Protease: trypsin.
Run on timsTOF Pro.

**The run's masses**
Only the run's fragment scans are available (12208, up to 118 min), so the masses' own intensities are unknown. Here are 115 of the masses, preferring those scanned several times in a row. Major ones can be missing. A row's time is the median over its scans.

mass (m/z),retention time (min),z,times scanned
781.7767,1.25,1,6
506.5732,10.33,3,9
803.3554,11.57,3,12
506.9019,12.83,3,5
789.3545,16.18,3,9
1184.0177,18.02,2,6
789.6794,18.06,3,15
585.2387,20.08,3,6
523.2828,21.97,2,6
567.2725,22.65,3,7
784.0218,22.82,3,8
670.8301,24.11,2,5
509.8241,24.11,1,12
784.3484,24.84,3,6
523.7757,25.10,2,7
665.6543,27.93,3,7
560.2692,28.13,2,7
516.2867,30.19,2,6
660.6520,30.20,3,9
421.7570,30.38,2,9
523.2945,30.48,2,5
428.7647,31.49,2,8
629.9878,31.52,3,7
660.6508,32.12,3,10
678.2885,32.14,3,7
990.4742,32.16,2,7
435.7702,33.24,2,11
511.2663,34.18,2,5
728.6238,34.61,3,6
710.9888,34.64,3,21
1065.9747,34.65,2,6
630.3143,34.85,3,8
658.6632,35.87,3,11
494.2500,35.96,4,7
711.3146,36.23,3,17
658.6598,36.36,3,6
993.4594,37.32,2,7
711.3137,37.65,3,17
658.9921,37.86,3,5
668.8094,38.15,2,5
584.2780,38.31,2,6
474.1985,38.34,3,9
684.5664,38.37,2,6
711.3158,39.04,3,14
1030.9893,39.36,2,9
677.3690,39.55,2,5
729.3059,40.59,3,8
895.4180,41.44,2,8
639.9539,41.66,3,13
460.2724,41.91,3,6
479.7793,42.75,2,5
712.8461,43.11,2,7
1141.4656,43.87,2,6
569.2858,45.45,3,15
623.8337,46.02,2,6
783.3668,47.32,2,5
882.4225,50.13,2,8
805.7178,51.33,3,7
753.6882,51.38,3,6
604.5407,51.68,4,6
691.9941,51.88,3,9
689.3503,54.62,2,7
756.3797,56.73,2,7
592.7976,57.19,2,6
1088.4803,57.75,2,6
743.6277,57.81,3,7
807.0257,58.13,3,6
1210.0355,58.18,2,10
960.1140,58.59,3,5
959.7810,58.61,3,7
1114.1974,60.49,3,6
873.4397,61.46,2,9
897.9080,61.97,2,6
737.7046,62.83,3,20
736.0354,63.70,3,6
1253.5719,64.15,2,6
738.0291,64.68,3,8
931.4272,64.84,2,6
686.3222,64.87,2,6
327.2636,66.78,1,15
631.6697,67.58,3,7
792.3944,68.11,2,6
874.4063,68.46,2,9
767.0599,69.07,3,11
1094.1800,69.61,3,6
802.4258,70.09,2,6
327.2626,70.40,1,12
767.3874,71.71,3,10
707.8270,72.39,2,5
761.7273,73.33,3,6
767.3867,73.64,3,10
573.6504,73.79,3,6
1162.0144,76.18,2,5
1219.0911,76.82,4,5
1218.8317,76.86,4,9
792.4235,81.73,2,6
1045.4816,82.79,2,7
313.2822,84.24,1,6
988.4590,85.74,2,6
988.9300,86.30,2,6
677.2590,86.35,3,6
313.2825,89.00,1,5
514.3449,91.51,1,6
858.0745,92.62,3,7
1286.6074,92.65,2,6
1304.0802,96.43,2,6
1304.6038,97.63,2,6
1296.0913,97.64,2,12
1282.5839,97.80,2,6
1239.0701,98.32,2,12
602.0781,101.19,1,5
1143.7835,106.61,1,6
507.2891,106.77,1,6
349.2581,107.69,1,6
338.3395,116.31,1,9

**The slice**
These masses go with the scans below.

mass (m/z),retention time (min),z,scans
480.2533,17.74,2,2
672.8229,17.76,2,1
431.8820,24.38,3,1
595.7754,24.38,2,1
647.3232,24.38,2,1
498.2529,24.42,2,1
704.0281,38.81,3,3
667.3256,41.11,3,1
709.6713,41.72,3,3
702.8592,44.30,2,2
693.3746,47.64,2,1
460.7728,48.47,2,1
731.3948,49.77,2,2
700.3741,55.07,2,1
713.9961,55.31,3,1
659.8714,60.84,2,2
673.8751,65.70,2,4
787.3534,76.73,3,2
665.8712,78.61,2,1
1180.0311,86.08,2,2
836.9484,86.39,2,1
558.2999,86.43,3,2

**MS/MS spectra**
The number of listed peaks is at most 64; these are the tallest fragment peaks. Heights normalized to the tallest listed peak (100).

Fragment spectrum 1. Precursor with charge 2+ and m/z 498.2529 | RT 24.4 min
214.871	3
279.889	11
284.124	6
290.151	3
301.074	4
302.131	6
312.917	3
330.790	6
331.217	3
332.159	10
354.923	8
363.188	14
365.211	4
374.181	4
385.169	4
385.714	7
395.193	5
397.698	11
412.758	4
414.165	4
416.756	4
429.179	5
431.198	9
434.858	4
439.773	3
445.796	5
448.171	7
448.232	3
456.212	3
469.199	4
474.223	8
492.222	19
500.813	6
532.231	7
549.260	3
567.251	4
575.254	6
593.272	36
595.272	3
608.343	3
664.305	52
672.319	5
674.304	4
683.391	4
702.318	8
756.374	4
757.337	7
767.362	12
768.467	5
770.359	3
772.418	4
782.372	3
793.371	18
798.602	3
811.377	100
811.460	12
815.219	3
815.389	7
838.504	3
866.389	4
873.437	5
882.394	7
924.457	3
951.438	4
Top hit: AIFATETDK 0.99
Assignments:
| m/z | ion |
|---|---|
| 811.377 | y7 |
| 664.305 | y6 |
| 593.272 | y5 |
| 492.222 | y4 |
| 793.371 | y7-H2O |
| 363.188 | y3 |
| 474.223 | y4-H2O |
| 575.254 | y5-H2O |
| 302.131 | int. ATE |
| 924.457 | y8 |

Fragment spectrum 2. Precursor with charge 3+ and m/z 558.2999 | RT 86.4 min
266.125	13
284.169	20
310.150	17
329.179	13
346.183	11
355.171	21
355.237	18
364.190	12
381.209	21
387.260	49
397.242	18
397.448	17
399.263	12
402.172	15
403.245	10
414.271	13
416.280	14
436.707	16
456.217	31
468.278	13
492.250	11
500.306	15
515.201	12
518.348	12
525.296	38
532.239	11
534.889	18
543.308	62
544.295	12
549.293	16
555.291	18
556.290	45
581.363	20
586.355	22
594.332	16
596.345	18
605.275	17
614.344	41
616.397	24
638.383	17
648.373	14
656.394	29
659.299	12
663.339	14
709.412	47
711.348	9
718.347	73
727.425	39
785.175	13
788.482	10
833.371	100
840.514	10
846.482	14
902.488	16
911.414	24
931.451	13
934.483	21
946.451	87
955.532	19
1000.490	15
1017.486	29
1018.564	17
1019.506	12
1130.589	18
Top hit: ITTVQLAIDYVTAHQ 0.99
Assignments:
| m/z | ion |
|---|---|
| 833.371 | y7 |
| 946.451 | y8 |
| 718.347 | y6 |
| 543.308 | b5 |
| 709.412 | b7-H2O |
| 727.425 | b7 |
| 525.296 | b5-H2O |
| 456.217 | y4 |
| 1017.486 | y9 |
| 656.394 | b6 |
| 355.171 | y3 |
| 955.532 | b9 |
| 555.291 | y5 |
| 1130.589 | y10 |
| 397.242 | b4-H2O |
| 310.150 | int. TAH |
| 638.383 | b6-H2O |
| 1000.490 | y9-NH3 |
| 266.125 | y2-H2O |
| 329.179 | int. TVQ |
| 840.514 | b8 |

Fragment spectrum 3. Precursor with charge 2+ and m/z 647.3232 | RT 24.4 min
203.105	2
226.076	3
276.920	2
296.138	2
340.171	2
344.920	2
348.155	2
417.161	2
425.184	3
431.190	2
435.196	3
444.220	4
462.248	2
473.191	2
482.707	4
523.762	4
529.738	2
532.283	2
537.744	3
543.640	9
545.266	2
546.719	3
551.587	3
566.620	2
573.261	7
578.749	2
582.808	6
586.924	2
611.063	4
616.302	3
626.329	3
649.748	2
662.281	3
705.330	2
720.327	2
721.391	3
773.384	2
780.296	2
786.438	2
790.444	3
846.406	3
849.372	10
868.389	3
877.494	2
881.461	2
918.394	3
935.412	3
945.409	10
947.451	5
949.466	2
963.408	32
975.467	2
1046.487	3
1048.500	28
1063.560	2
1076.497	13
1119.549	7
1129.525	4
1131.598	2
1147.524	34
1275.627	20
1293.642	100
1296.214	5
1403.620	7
Top hit: ETADRFENIAK 0.99
Assignments:
| m/z | ion |
|---|---|
| 1293.642 | precursor |
| 1147.524 | b10 |
| 963.408 | b8 |
| 1048.500 | a9 |
| 1076.497 | b9 |
| 945.409 | b8-H2O |
| 849.372 | b7 |
| 573.261 | b5 |
| 582.808 | y10 2+ |
| 1129.525 | b10-H2O |
| 444.220 | int. TADR |
| 523.762 | y9-NH3 2+ |
| 425.184 | b7 2+ |
| 721.391 | y6 |
| 877.494 | y7 |
| 203.105 | a2 |
| 417.161 | b4 |
| 545.266 | a5 |
| 1063.560 | y9 |
| 532.283 | y9 2+ |
| 720.327 | b6 |

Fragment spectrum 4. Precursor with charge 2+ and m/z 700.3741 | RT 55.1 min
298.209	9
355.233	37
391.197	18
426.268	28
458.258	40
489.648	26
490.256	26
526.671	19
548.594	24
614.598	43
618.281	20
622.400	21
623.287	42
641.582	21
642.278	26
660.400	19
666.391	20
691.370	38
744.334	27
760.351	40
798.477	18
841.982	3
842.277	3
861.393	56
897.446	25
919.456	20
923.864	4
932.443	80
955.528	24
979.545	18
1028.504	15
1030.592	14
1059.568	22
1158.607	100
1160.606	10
Top hit: LQLLATENIDGGR 0.90
Assignments:
| m/z | ion |
|---|---|
| 1158.607 | y11 |
| 932.443 | y9 |
| 861.393 | y8 |
| 760.351 | y7 |
| 691.370 | precursor-H2O 2+ |
| 355.233 | b3 |
| 426.268 | int. QLLA |
| 622.400 | b6-H2O |
| 979.545 | b9-NH3 |
| 1028.504 | y10-NH3 |
| 298.209 | int. LLA |

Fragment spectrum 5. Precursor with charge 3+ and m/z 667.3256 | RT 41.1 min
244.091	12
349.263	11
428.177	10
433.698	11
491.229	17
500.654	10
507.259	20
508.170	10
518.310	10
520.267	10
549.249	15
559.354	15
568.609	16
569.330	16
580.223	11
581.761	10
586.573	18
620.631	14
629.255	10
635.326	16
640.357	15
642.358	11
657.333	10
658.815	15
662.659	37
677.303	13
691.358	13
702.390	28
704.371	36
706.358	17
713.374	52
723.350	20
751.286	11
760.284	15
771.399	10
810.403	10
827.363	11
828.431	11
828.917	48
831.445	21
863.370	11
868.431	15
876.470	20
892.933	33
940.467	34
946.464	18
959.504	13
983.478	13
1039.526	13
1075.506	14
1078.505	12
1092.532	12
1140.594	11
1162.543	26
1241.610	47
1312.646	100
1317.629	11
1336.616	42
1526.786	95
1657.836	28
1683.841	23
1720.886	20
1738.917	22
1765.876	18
Top hit: TNEETIATTVAYANAM(+15.99)RK 0.99
Assignments:
| m/z | ion |
|---|---|
| 1312.646 | y12 |
| 1526.786 | y14 |
| 713.374 | y13 2+ |
| 1241.610 | y11 |
| 704.371 | y13-H2O 2+ |
| 940.467 | y8 |
| 892.933 | y16 2+ |
| 706.358 | y6 |
| 635.326 | y5 |
| 1039.526 | y9 |
| 1140.594 | y10 |
| 642.358 | y6-CH4SO |
| 828.431 | y15 2+ |
| 520.267 | y9 2+ |

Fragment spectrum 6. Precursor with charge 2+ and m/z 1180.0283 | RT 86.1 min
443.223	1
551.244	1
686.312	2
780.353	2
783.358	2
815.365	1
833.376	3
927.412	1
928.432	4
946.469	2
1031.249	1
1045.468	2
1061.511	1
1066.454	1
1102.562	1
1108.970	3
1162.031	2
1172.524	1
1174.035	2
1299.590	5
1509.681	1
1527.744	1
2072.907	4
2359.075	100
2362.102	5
Top hit: GSGAGIQDFINGTVDFAASDAAM(+15.99)K 0.90
Assignments:
| m/z | ion |
|---|---|
| 2359.075 | precursor |
| 1299.590 | y13 |
| 833.376 | b9 |
| 780.353 | y8 |
| 946.469 | b10 |
| 686.312 | b8 |
| 815.365 | b9-H2O |
| 443.223 | b6 |
| 1509.681 | y15-NH3 |
| 927.412 | y9 |
| 551.244 | y5 |

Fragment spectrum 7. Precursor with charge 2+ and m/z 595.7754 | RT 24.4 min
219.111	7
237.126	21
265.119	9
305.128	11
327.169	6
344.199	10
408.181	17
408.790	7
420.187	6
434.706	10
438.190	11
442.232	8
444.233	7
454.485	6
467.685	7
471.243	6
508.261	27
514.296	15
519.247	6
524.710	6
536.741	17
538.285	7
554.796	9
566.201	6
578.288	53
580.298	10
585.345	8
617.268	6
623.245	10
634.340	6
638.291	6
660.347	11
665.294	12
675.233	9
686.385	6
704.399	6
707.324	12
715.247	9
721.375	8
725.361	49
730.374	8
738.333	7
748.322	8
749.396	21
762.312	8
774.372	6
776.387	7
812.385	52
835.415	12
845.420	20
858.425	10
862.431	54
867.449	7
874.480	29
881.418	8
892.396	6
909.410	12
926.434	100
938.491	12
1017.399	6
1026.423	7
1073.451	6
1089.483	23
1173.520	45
Top hit: TYNSFAVNM(+15.99)K 0.99
Assignments:
| m/z | ion |
|---|---|
| 926.434 | y8 |
| 862.431 | y8-CH4SO |
| 578.288 | y5 |
| 812.385 | y7 |
| 725.361 | y6 |
| 1089.483 | y9 |
| 237.126 | a2 |
| 408.181 | y3 |
| 536.741 | y9-NH3 2+ |
| 514.296 | y5-CH4SO |
| 909.410 | y8-NH3 |
| 265.119 | b2 |
| 1026.423 | b9-H2O |

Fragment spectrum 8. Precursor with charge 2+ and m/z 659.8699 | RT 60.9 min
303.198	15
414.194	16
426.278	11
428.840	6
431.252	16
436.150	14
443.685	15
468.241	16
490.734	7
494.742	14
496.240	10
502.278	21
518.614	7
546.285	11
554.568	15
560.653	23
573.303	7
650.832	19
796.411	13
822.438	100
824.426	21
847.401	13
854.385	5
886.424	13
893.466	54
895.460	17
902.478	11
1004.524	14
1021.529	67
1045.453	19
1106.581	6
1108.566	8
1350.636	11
Top hit: ALLQAYLDQGVK 0.90
Assignments:
| m/z | ion |
|---|---|
| 822.438 | y7 |
| 1021.529 | y9 |
| 893.466 | y8 |
| 414.194 | int. LDQG |
| 303.198 | y3 |
| 1004.524 | y9-NH3 |
| 426.278 | b4 |
| 546.285 | y5 |

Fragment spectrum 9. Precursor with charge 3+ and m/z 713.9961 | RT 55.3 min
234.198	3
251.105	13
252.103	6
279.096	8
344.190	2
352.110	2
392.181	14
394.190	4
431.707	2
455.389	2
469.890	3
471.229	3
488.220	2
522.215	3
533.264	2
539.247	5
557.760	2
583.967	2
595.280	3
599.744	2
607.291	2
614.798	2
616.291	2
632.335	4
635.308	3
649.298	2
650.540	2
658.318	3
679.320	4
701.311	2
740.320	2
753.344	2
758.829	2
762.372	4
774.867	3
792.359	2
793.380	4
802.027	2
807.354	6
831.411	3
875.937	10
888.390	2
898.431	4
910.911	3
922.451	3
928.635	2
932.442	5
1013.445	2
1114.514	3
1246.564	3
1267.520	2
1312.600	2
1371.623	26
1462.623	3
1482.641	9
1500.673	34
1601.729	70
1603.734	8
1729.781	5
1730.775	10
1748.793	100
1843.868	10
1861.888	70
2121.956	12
Top hit: DYLFTEGSITDHEVNANSK 0.99
Assignments:
| m/z | ion |
|---|---|
| 1748.793 | y16 |
| 1601.729 | y15 |
| 1861.888 | y17 |
| 1500.673 | y14 |
| 1371.623 | y13 |
| 392.181 | b3 |
| 251.105 | a2 |
| 1730.775 | y16-H2O |
| 1843.868 | y17-H2O |
| 279.096 | b2 |
| 539.247 | b4 |
| 632.335 | y6 |
| 898.431 | y8 |
| 1114.514 | y10 |
| 922.451 | y17-H2O 2+ |
| 888.390 | b16-NH3 2+ |
| 557.760 | y10 2+ |
| 1013.445 | y9 |
| 792.359 | y15-H2O 2+ |
| 649.298 | y12-NH3 2+ |
| 533.264 | y5 |

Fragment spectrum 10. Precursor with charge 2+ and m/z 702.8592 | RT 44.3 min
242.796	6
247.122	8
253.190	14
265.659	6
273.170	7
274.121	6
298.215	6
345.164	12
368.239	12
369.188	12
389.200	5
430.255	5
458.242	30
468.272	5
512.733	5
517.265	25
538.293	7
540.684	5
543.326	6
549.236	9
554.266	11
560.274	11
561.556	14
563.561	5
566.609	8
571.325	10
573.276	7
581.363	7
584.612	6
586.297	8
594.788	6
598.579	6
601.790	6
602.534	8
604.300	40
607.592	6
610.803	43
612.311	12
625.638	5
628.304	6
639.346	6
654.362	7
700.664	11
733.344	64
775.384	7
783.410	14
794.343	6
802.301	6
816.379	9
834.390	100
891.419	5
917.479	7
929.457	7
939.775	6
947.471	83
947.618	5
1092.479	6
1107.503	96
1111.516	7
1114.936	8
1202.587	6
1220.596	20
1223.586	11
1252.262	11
Top hit: AIIC(+57.02)LTESGSTPR 0.99
Assignments:
| m/z | ion |
|---|---|
| 834.390 | y8 |
| 1107.503 | y10 |
| 947.471 | y9 |
| 733.344 | y7 |
| 610.803 | y11 2+ |
| 604.300 | y6 |
| 458.242 | b4 |
| 517.265 | y5 |
| 1220.596 | y11 |
| 783.410 | b7-H2O |
| 554.266 | y10 2+ |
| 571.325 | b5 |
| 816.379 | y8-H2O |
| 586.297 | y6-H2O |
| 929.457 | y9-H2O |
| 654.362 | b6-H2O |
| 274.121 | int. IC(+57.02) |
| 1202.587 | y11-H2O |
| 601.790 | y11-H2O 2+ |
| 543.326 | a5 |
| 298.215 | b3 |

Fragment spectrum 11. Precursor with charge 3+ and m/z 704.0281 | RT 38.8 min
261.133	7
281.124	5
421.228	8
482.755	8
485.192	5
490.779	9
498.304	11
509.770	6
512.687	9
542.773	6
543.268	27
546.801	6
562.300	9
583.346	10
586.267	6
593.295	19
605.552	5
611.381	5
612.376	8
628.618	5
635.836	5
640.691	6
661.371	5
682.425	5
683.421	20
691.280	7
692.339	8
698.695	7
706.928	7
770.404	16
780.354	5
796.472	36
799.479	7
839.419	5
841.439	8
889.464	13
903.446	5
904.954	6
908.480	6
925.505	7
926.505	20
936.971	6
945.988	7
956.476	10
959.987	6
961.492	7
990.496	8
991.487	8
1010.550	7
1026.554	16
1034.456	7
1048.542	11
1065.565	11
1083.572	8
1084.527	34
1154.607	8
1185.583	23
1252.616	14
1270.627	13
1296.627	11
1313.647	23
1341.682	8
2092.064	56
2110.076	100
Top hit: RLVEIANETGADAISHGATGK 0.99
Assignments:
| m/z | ion |
|---|---|
| 2110.076 | precursor |
| 796.472 | b7 |
| 1084.527 | y12 |
| 1185.583 | y13 |
| 593.295 | y13 2+ |
| 1026.554 | b9 |
| 770.404 | y8 |
| 1252.616 | b12-NH3 |
| 498.304 | b4 |
| 1065.565 | b10-H2O |
| 1296.627 | y14-H2O |
| 956.476 | y10 |
| 1154.607 | b11 |
| 1083.572 | b10 |
| 841.439 | y9 |
| 421.228 | y9 2+ |
| 925.505 | b8 |
| 542.773 | y12 2+ |
| 908.480 | b8-NH3 |
| 903.446 | b18 2+ |
| 839.419 | b16 2+ |
| 611.381 | b5 |
| 682.425 | b6 |

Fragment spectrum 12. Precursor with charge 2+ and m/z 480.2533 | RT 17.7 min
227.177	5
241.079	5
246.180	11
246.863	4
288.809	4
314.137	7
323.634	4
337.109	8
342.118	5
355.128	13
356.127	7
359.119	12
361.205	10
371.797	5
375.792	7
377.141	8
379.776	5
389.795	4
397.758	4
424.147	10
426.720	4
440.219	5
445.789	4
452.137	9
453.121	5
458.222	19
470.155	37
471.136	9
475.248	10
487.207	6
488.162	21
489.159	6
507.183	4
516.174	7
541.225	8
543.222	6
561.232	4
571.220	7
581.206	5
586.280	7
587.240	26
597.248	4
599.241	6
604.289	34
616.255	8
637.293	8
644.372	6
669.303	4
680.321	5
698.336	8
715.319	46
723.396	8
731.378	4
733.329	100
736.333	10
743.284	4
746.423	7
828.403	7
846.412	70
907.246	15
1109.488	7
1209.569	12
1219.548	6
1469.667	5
Top hit: LIEENDVK 0.99
Assignments:
| m/z | ion |
|---|---|
| 733.329 | y6 |
| 846.412 | y7 |
| 715.319 | y6-H2O |
| 604.289 | y5 |
| 488.162 | int. EEND |
| 458.222 | y4-NH3 |
| 359.119 | int. END |
| 246.180 | y2 |
| 361.205 | y3 |
| 475.248 | y4 |
| 586.280 | y5-H2O |
| 828.403 | y7-H2O |
| 227.177 | b2 |

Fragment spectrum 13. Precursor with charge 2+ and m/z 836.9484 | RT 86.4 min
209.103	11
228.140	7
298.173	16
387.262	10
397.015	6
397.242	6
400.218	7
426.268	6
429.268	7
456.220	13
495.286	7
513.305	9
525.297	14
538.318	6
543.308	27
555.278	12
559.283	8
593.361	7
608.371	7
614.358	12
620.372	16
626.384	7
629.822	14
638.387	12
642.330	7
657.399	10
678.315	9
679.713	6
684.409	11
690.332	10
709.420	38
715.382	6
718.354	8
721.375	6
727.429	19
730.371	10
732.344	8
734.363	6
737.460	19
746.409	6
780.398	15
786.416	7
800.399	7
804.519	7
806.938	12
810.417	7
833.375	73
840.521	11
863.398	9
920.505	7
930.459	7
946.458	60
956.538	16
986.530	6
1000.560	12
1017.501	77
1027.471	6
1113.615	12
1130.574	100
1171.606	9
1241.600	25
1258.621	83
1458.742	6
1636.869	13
The same neutral mass as scan 2, at another charge and at about the same time. Recurring here: that scan's b8, y4, y5, y6, y7, y8, y9 and y10.
Top hit: ITTVQLAIDYVTAHQ 0.99
Assignments:
| m/z | ion |
|---|---|
| 1130.574 | y10 |
| 1258.621 | y11 |
| 1017.501 | y9 |
| 833.375 | y7 |
| 946.458 | y8 |
| 709.420 | b7-H2O |
| 543.308 | b5 |
| 1241.600 | y11-NH3 |
| 727.429 | b7 |
| 298.173 | b3-H2O |
| 780.398 | y14 2+ |
| 629.822 | y11 2+ |
| 525.297 | b5-H2O |
| 456.220 | y4 |
| 555.278 | y5 |
| 638.387 | b6-H2O |
| 840.521 | b8 |
| 209.103 | int. AH |
| 718.354 | y6 |
| 397.242 | b4-H2O |
| 426.268 | int. QLAI |
| 1458.742 | y13 |
| 721.375 | y13-NH3 2+ |

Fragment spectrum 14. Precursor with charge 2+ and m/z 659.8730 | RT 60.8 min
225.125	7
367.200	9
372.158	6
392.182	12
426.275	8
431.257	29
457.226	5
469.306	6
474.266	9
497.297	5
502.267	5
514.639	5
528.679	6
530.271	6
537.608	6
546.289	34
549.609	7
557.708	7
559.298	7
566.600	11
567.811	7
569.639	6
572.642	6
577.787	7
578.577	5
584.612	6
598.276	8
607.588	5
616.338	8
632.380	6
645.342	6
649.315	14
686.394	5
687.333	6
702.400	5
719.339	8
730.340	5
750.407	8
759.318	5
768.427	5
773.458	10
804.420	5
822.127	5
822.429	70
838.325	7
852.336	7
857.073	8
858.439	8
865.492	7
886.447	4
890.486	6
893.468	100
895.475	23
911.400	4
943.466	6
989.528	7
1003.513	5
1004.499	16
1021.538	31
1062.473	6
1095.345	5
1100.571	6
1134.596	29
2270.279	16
Same precursor as scan 8 and at about the same time. Shared peaks include that scan's b4, y5, y7, y8 and y9.
Top hit: ALLQAYLDQGVK 0.99
Assignments:
| m/z | ion |
|---|---|
| 893.468 | y8 |
| 822.429 | y7 |
| 546.289 | y5 |
| 1021.538 | y9 |
| 431.257 | y4 |
| 1134.596 | y10 |
| 1004.499 | y9-NH3 |
| 392.182 | int. YLD |
| 773.458 | b7 |
| 426.275 | b4 |
| 567.811 | y10 2+ |
| 559.298 | y10-NH3 2+ |
| 1003.513 | y9-H2O |
| 502.267 | y9-H2O 2+ |
| 804.420 | y7-H2O |

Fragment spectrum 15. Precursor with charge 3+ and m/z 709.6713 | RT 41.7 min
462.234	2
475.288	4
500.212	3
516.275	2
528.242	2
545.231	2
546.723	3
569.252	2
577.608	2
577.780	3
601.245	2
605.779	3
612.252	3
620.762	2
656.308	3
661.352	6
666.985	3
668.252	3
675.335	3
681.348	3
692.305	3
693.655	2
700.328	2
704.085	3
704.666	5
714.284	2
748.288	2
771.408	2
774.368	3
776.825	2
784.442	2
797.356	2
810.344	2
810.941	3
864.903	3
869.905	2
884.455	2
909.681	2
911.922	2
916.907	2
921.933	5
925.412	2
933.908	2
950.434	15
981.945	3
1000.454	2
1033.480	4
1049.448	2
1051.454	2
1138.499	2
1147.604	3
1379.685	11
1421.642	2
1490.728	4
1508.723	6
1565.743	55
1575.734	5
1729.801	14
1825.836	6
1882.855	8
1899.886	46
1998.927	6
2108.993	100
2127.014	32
Top hit: QVGNYGESFDRNVGEGSALK 0.90
Assignments:
| m/z | ion |
|---|---|
| 1565.743 | y15 |
| 1899.886 | y18 |
| 950.434 | y18 2+ |
| 1379.685 | y13 |
| 1882.855 | y18-NH3 |
| 1508.723 | y14 |
| 661.352 | y7 |
| 1825.836 | y17-NH3 |
| 1998.927 | y19 |
| 921.933 | y17 2+ |
| 1490.728 | y14-H2O |
| 475.288 | y5 |
| 666.985 | y19 3+ |
| 774.368 | y15-H2O 2+ |
| 681.348 | y13-H2O 2+ |
| 864.903 | y16 2+ |
| 981.945 | b19-H2O 2+ |
| 545.231 | b5-NH3 |
| 925.412 | b18-H2O 2+ |

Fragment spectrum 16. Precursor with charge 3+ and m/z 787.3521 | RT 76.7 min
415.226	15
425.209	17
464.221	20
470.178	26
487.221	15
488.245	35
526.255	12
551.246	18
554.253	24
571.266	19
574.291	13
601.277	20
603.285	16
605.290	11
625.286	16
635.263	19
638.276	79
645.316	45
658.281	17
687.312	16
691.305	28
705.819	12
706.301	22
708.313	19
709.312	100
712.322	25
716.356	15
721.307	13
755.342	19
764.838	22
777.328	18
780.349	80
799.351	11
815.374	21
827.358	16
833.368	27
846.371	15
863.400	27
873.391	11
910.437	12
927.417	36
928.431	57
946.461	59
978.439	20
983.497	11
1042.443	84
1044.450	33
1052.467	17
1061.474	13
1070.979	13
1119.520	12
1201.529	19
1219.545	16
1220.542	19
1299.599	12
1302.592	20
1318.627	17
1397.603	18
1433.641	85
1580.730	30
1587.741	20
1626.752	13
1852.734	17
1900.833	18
Against scan 6, the neutral mass is about 0.99 Da heavier. Recurring here: that scan's b9, b10, y5, y8, y9 and y13.
Top hit: GSGAGIQDFIN(+0.98)GTVDFAASDAAM(+15.99)K 0.90
Assignments:
| m/z | ion |
|---|---|
| 709.312 | y7 |
| 1433.641 | b15 |
| 1042.443 | y10 |
| 780.349 | y8 |
| 638.276 | y6 |
| 946.461 | b10 |
| 928.431 | b10-H2O |
| 645.316 | y7-CH4SO |
| 927.417 | y9 |
| 1044.450 | b11-NH3 |
| 1580.730 | b16 |
| 691.305 | y7-H2O |
| 833.368 | b9 |
| 554.253 | b7-NH3 |
| 815.374 | b9-H2O |
| 978.439 | y10-CH4SO |
| 464.221 | y9 2+ |
| 1201.529 | b13-H2O |
| 1220.542 | b13 isotope |
| 755.342 | y15-H2O 2+ |
| 571.266 | y11 2+ |
| 1900.833 | y18-NH3 |
| 551.246 | y5 |
| 1397.603 | y14-NH3 |
| 1318.627 | b14 |
| 425.209 | b6-H2O |
| 1219.545 | b13 |
| 716.356 | y8-CH4SO |
| 1070.979 | y21-H2O 2+ |
| 1061.474 | b11 |
| 1299.599 | y13 |

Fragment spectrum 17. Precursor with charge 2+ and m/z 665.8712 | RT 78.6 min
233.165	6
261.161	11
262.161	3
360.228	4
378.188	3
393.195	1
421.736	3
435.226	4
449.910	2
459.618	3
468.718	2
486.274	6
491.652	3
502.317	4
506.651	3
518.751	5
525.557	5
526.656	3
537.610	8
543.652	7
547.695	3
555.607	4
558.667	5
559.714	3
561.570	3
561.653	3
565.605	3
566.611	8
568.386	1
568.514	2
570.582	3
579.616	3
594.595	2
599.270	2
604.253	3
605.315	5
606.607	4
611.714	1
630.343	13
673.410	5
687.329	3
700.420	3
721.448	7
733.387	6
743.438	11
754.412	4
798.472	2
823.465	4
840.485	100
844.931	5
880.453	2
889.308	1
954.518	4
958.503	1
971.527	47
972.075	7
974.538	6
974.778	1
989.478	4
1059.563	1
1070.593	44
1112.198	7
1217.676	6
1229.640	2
Top hit: IFVMPLEQVVR 0.99
Assignments:
| m/z | ion |
|---|---|
| 840.485 | y7 |
| 971.527 | y8 |
| 1070.593 | y9 |
| 261.161 | b2 |
| 743.438 | y6 |
| 1217.676 | y10 |
| 486.274 | y8 2+ |
| 233.165 | a2 |
| 954.518 | y8-NH3 |
| 360.228 | b3 |
| 823.465 | y7-NH3 |
| 958.503 | b8 |

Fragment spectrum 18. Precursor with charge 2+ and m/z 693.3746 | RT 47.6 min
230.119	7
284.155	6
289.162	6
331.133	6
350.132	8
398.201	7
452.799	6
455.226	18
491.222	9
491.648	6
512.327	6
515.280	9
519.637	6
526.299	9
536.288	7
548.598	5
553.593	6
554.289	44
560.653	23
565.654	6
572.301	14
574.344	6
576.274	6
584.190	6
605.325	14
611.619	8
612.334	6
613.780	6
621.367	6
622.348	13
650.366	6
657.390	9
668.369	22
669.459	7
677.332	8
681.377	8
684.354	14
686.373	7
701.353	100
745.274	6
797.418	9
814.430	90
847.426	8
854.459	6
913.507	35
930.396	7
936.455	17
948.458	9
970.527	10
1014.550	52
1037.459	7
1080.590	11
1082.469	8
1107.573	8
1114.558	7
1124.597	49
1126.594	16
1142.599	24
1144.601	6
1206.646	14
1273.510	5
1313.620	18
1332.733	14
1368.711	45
Top hit: GSVQTVLPLSDNR 0.99
Assignments:
| m/z | ion |
|---|---|
| 701.353 | y6 |
| 814.430 | y7 |
| 1014.550 | y9 |
| 1124.597 | y10-H2O |
| 554.289 | b6-H2O |
| 913.507 | y8 |
| 1142.599 | y10 |
| 668.369 | b7-NH3 |
| 455.226 | b5-H2O |
| 572.301 | b6 |
| 684.354 | precursor-H2O 2+ |
| 797.418 | y7-NH3 |
| 491.222 | y4 |
| 289.162 | y2 |
| 612.334 | y11-H2O 2+ |

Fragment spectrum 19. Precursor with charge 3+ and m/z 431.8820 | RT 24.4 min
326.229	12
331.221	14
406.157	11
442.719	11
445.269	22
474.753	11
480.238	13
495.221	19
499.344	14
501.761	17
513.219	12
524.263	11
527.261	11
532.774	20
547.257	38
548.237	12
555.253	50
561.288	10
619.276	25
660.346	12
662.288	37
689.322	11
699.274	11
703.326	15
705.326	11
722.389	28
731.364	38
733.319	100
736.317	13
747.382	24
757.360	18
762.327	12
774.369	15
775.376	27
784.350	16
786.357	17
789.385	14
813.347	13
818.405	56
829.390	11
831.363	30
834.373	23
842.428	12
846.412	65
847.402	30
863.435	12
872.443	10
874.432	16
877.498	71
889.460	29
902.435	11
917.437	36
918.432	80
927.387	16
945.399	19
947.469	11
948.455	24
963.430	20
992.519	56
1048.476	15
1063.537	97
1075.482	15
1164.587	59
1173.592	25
The same neutral mass as scan 3, in a different charge state and at about the same time. Recurring here: that scan's b8, y7 and y9.
Top hit: ETADRFENIAK 0.95
Assignments:
| m/z | ion |
|---|---|
| 1063.537 | y9 |
| 877.498 | y7 |
| 1164.587 | y10 |
| 992.519 | y8 |
| 555.253 | b5-H2O |
| 547.257 | int. RFEN |
| 831.363 | b7-H2O |
| 445.269 | y4 |
| 963.430 | b8 |
| 945.399 | b8-H2O |

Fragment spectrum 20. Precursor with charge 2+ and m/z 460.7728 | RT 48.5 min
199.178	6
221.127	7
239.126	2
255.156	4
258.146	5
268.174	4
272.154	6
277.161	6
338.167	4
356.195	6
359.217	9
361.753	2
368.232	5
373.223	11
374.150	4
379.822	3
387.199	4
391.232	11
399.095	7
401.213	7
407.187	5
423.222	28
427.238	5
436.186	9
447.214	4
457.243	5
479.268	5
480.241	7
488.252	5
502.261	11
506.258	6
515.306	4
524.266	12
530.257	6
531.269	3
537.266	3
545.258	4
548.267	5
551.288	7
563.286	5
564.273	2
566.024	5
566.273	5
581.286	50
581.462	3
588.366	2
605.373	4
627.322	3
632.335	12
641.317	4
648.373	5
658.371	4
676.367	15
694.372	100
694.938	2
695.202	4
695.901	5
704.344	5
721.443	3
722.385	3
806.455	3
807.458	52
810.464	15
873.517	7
Top hit: LILGTFEK 0.99
Assignments:
| m/z | ion |
|---|---|
| 694.372 | y6 |
| 807.458 | y7 |
| 581.286 | y5 |
| 423.222 | y3 |
| 676.367 | y6-H2O |
| 524.266 | y4 |
| 199.178 | a2 |
| 506.258 | y4-H2O |
| 563.286 | y5-H2O |
| 258.146 | y2-H2O |
| 564.273 | y5-NH3 |

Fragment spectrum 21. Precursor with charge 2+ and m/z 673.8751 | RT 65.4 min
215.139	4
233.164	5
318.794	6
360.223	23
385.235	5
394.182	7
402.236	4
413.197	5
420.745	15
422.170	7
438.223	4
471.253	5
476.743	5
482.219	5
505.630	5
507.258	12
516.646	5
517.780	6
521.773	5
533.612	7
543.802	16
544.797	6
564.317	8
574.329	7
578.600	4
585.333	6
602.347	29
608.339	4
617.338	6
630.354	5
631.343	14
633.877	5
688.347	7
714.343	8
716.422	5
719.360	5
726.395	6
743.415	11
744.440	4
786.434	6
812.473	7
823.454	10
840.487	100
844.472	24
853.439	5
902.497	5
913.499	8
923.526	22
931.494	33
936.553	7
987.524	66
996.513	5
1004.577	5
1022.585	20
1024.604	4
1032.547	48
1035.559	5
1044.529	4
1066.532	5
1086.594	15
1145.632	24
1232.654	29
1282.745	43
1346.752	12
Relative to scan 17, the neutral mass is about 16.01 Da heavier. Shared peaks include scan 17's b3 and y7. Moved by the same mass: scan 17's y8 to 987.524, y9 to 1086.594.
Top hit: IFVM(+15.99)PLEQVVR 0.99
Assignments:
| m/z | ion |
|---|---|
| 840.487 | y7 |
| 987.524 | y8 |
| 360.223 | b3 |
| 923.526 | y8-CH4SO |
| 543.802 | y9 2+ |
| 420.745 | y7 2+ |
| 1086.594 | y9 |
| 507.258 | b4 |
| 1346.752 | precursor |
| 823.454 | y7-NH3 |
| 617.338 | y10 2+ |
| 585.333 | y10-CH4SO 2+ |
| 233.164 | a2 |
| 630.354 | y5 |
| 608.339 | y10-H2O 2+ |

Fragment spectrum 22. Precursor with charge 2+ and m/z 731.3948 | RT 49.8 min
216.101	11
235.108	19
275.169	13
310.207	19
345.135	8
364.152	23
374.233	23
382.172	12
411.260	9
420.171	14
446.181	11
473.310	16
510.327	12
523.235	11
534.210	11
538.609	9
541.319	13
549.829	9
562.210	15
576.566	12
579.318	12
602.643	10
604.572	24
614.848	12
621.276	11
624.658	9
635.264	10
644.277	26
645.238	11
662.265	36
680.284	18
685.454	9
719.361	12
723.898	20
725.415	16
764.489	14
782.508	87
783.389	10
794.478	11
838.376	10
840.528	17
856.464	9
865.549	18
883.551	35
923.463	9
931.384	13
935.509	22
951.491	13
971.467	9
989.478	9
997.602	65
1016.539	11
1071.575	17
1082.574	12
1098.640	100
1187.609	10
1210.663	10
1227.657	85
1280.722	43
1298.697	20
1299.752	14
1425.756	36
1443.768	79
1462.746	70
Top hit: YAETNTPLVVVAGK 0.99
Assignments:
| m/z | ion |
|---|---|
| 1098.640 | y11 |
| 782.508 | y8 |
| 997.602 | y10 |
| 1280.722 | y13-H2O |
| 662.265 | b6-H2O |
| 883.551 | y9 |
| 364.152 | b3 |
| 374.233 | y4 |
| 1298.697 | y13 |
| 235.108 | b2 |
| 680.284 | b6 |
| 865.549 | y9-H2O |
| 473.310 | y5 |
| 562.210 | b5-NH3 |
| 541.319 | y11-NH3 2+ |
| 275.169 | y3 |
| 446.181 | int. ETNT |
| 1210.663 | y12-NH3 |
| 1187.609 | b11 |
| 989.478 | b9 |
| 411.260 | int. TPLV |
| 971.467 | b9-H2O |
| 685.454 | y7 |
| 549.829 | y11 2+ |
| 345.135 | int. ETN |

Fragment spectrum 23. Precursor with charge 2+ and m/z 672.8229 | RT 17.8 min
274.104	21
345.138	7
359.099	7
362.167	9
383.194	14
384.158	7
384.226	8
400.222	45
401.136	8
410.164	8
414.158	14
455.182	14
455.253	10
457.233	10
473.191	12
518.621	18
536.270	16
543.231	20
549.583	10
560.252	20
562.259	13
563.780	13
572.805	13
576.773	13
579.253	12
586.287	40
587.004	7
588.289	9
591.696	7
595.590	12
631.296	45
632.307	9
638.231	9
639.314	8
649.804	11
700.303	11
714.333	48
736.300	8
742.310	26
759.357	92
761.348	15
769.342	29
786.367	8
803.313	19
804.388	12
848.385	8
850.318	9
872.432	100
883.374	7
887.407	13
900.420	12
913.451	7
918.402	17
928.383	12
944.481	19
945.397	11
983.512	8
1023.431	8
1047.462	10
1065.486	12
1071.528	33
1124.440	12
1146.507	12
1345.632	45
Top hit: SDAQALQAC(+57.02)PQR 0.98
Assignments:
| m/z | ion |
|---|---|
| 872.432 | y7 |
| 759.357 | y6 |
| 714.333 | b7 |
| 400.222 | y3 |
| 631.296 | y5 |
| 586.287 | b6 |
| 1071.528 | y9 |
| 742.310 | y6-NH3 |
| 274.104 | b3 |
| 543.231 | y4-NH3 |
| 560.252 | y4 |
| 536.270 | y9 2+ |
| 455.182 | b5-H2O |
| 383.194 | y3-NH3 |
| 928.383 | b9-NH3 |
| 473.191 | b5 |
| 945.397 | b9 |
| 384.158 | b4-H2O |

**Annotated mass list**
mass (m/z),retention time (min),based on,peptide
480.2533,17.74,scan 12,LIEENDVK
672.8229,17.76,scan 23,SDAQALQAC(+57.02)PQR
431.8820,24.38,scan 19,ETADRFENIAK
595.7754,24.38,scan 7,TYNSFAVNM(+15.99)K
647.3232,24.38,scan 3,ETADRFENIAK
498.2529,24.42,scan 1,AIFATETDK
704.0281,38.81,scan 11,RLVEIANETGADAISHGATGK
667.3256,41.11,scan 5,TNEETIATTVAYANAM(+15.99)RK
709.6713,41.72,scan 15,QVGNYGESFDRNVGEGSALK
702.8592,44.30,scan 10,AIIC(+57.02)LTESGSTPR
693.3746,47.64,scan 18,GSVQTVLPLSDNR
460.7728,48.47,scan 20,LILGTFEK
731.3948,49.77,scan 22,YAETNTPLVVVAGK
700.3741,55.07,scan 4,LQLLATENIDGGR
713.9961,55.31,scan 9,DYLFTEGSITDHEVNANSK
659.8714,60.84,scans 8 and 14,ALLQAYLDQGVK
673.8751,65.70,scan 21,IFVM(+15.99)PLEQVVR
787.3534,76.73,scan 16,GSGAGIQDFIN(+0.98)GTVDFAASDAAM(+15.99)K
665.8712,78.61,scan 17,IFVMPLEQVVR
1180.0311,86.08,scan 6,GSGAGIQDFINGTVDFAASDAAM(+15.99)K
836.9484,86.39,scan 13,ITTVQLAIDYVTAHQ
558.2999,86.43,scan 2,ITTVQLAIDYVTAHQ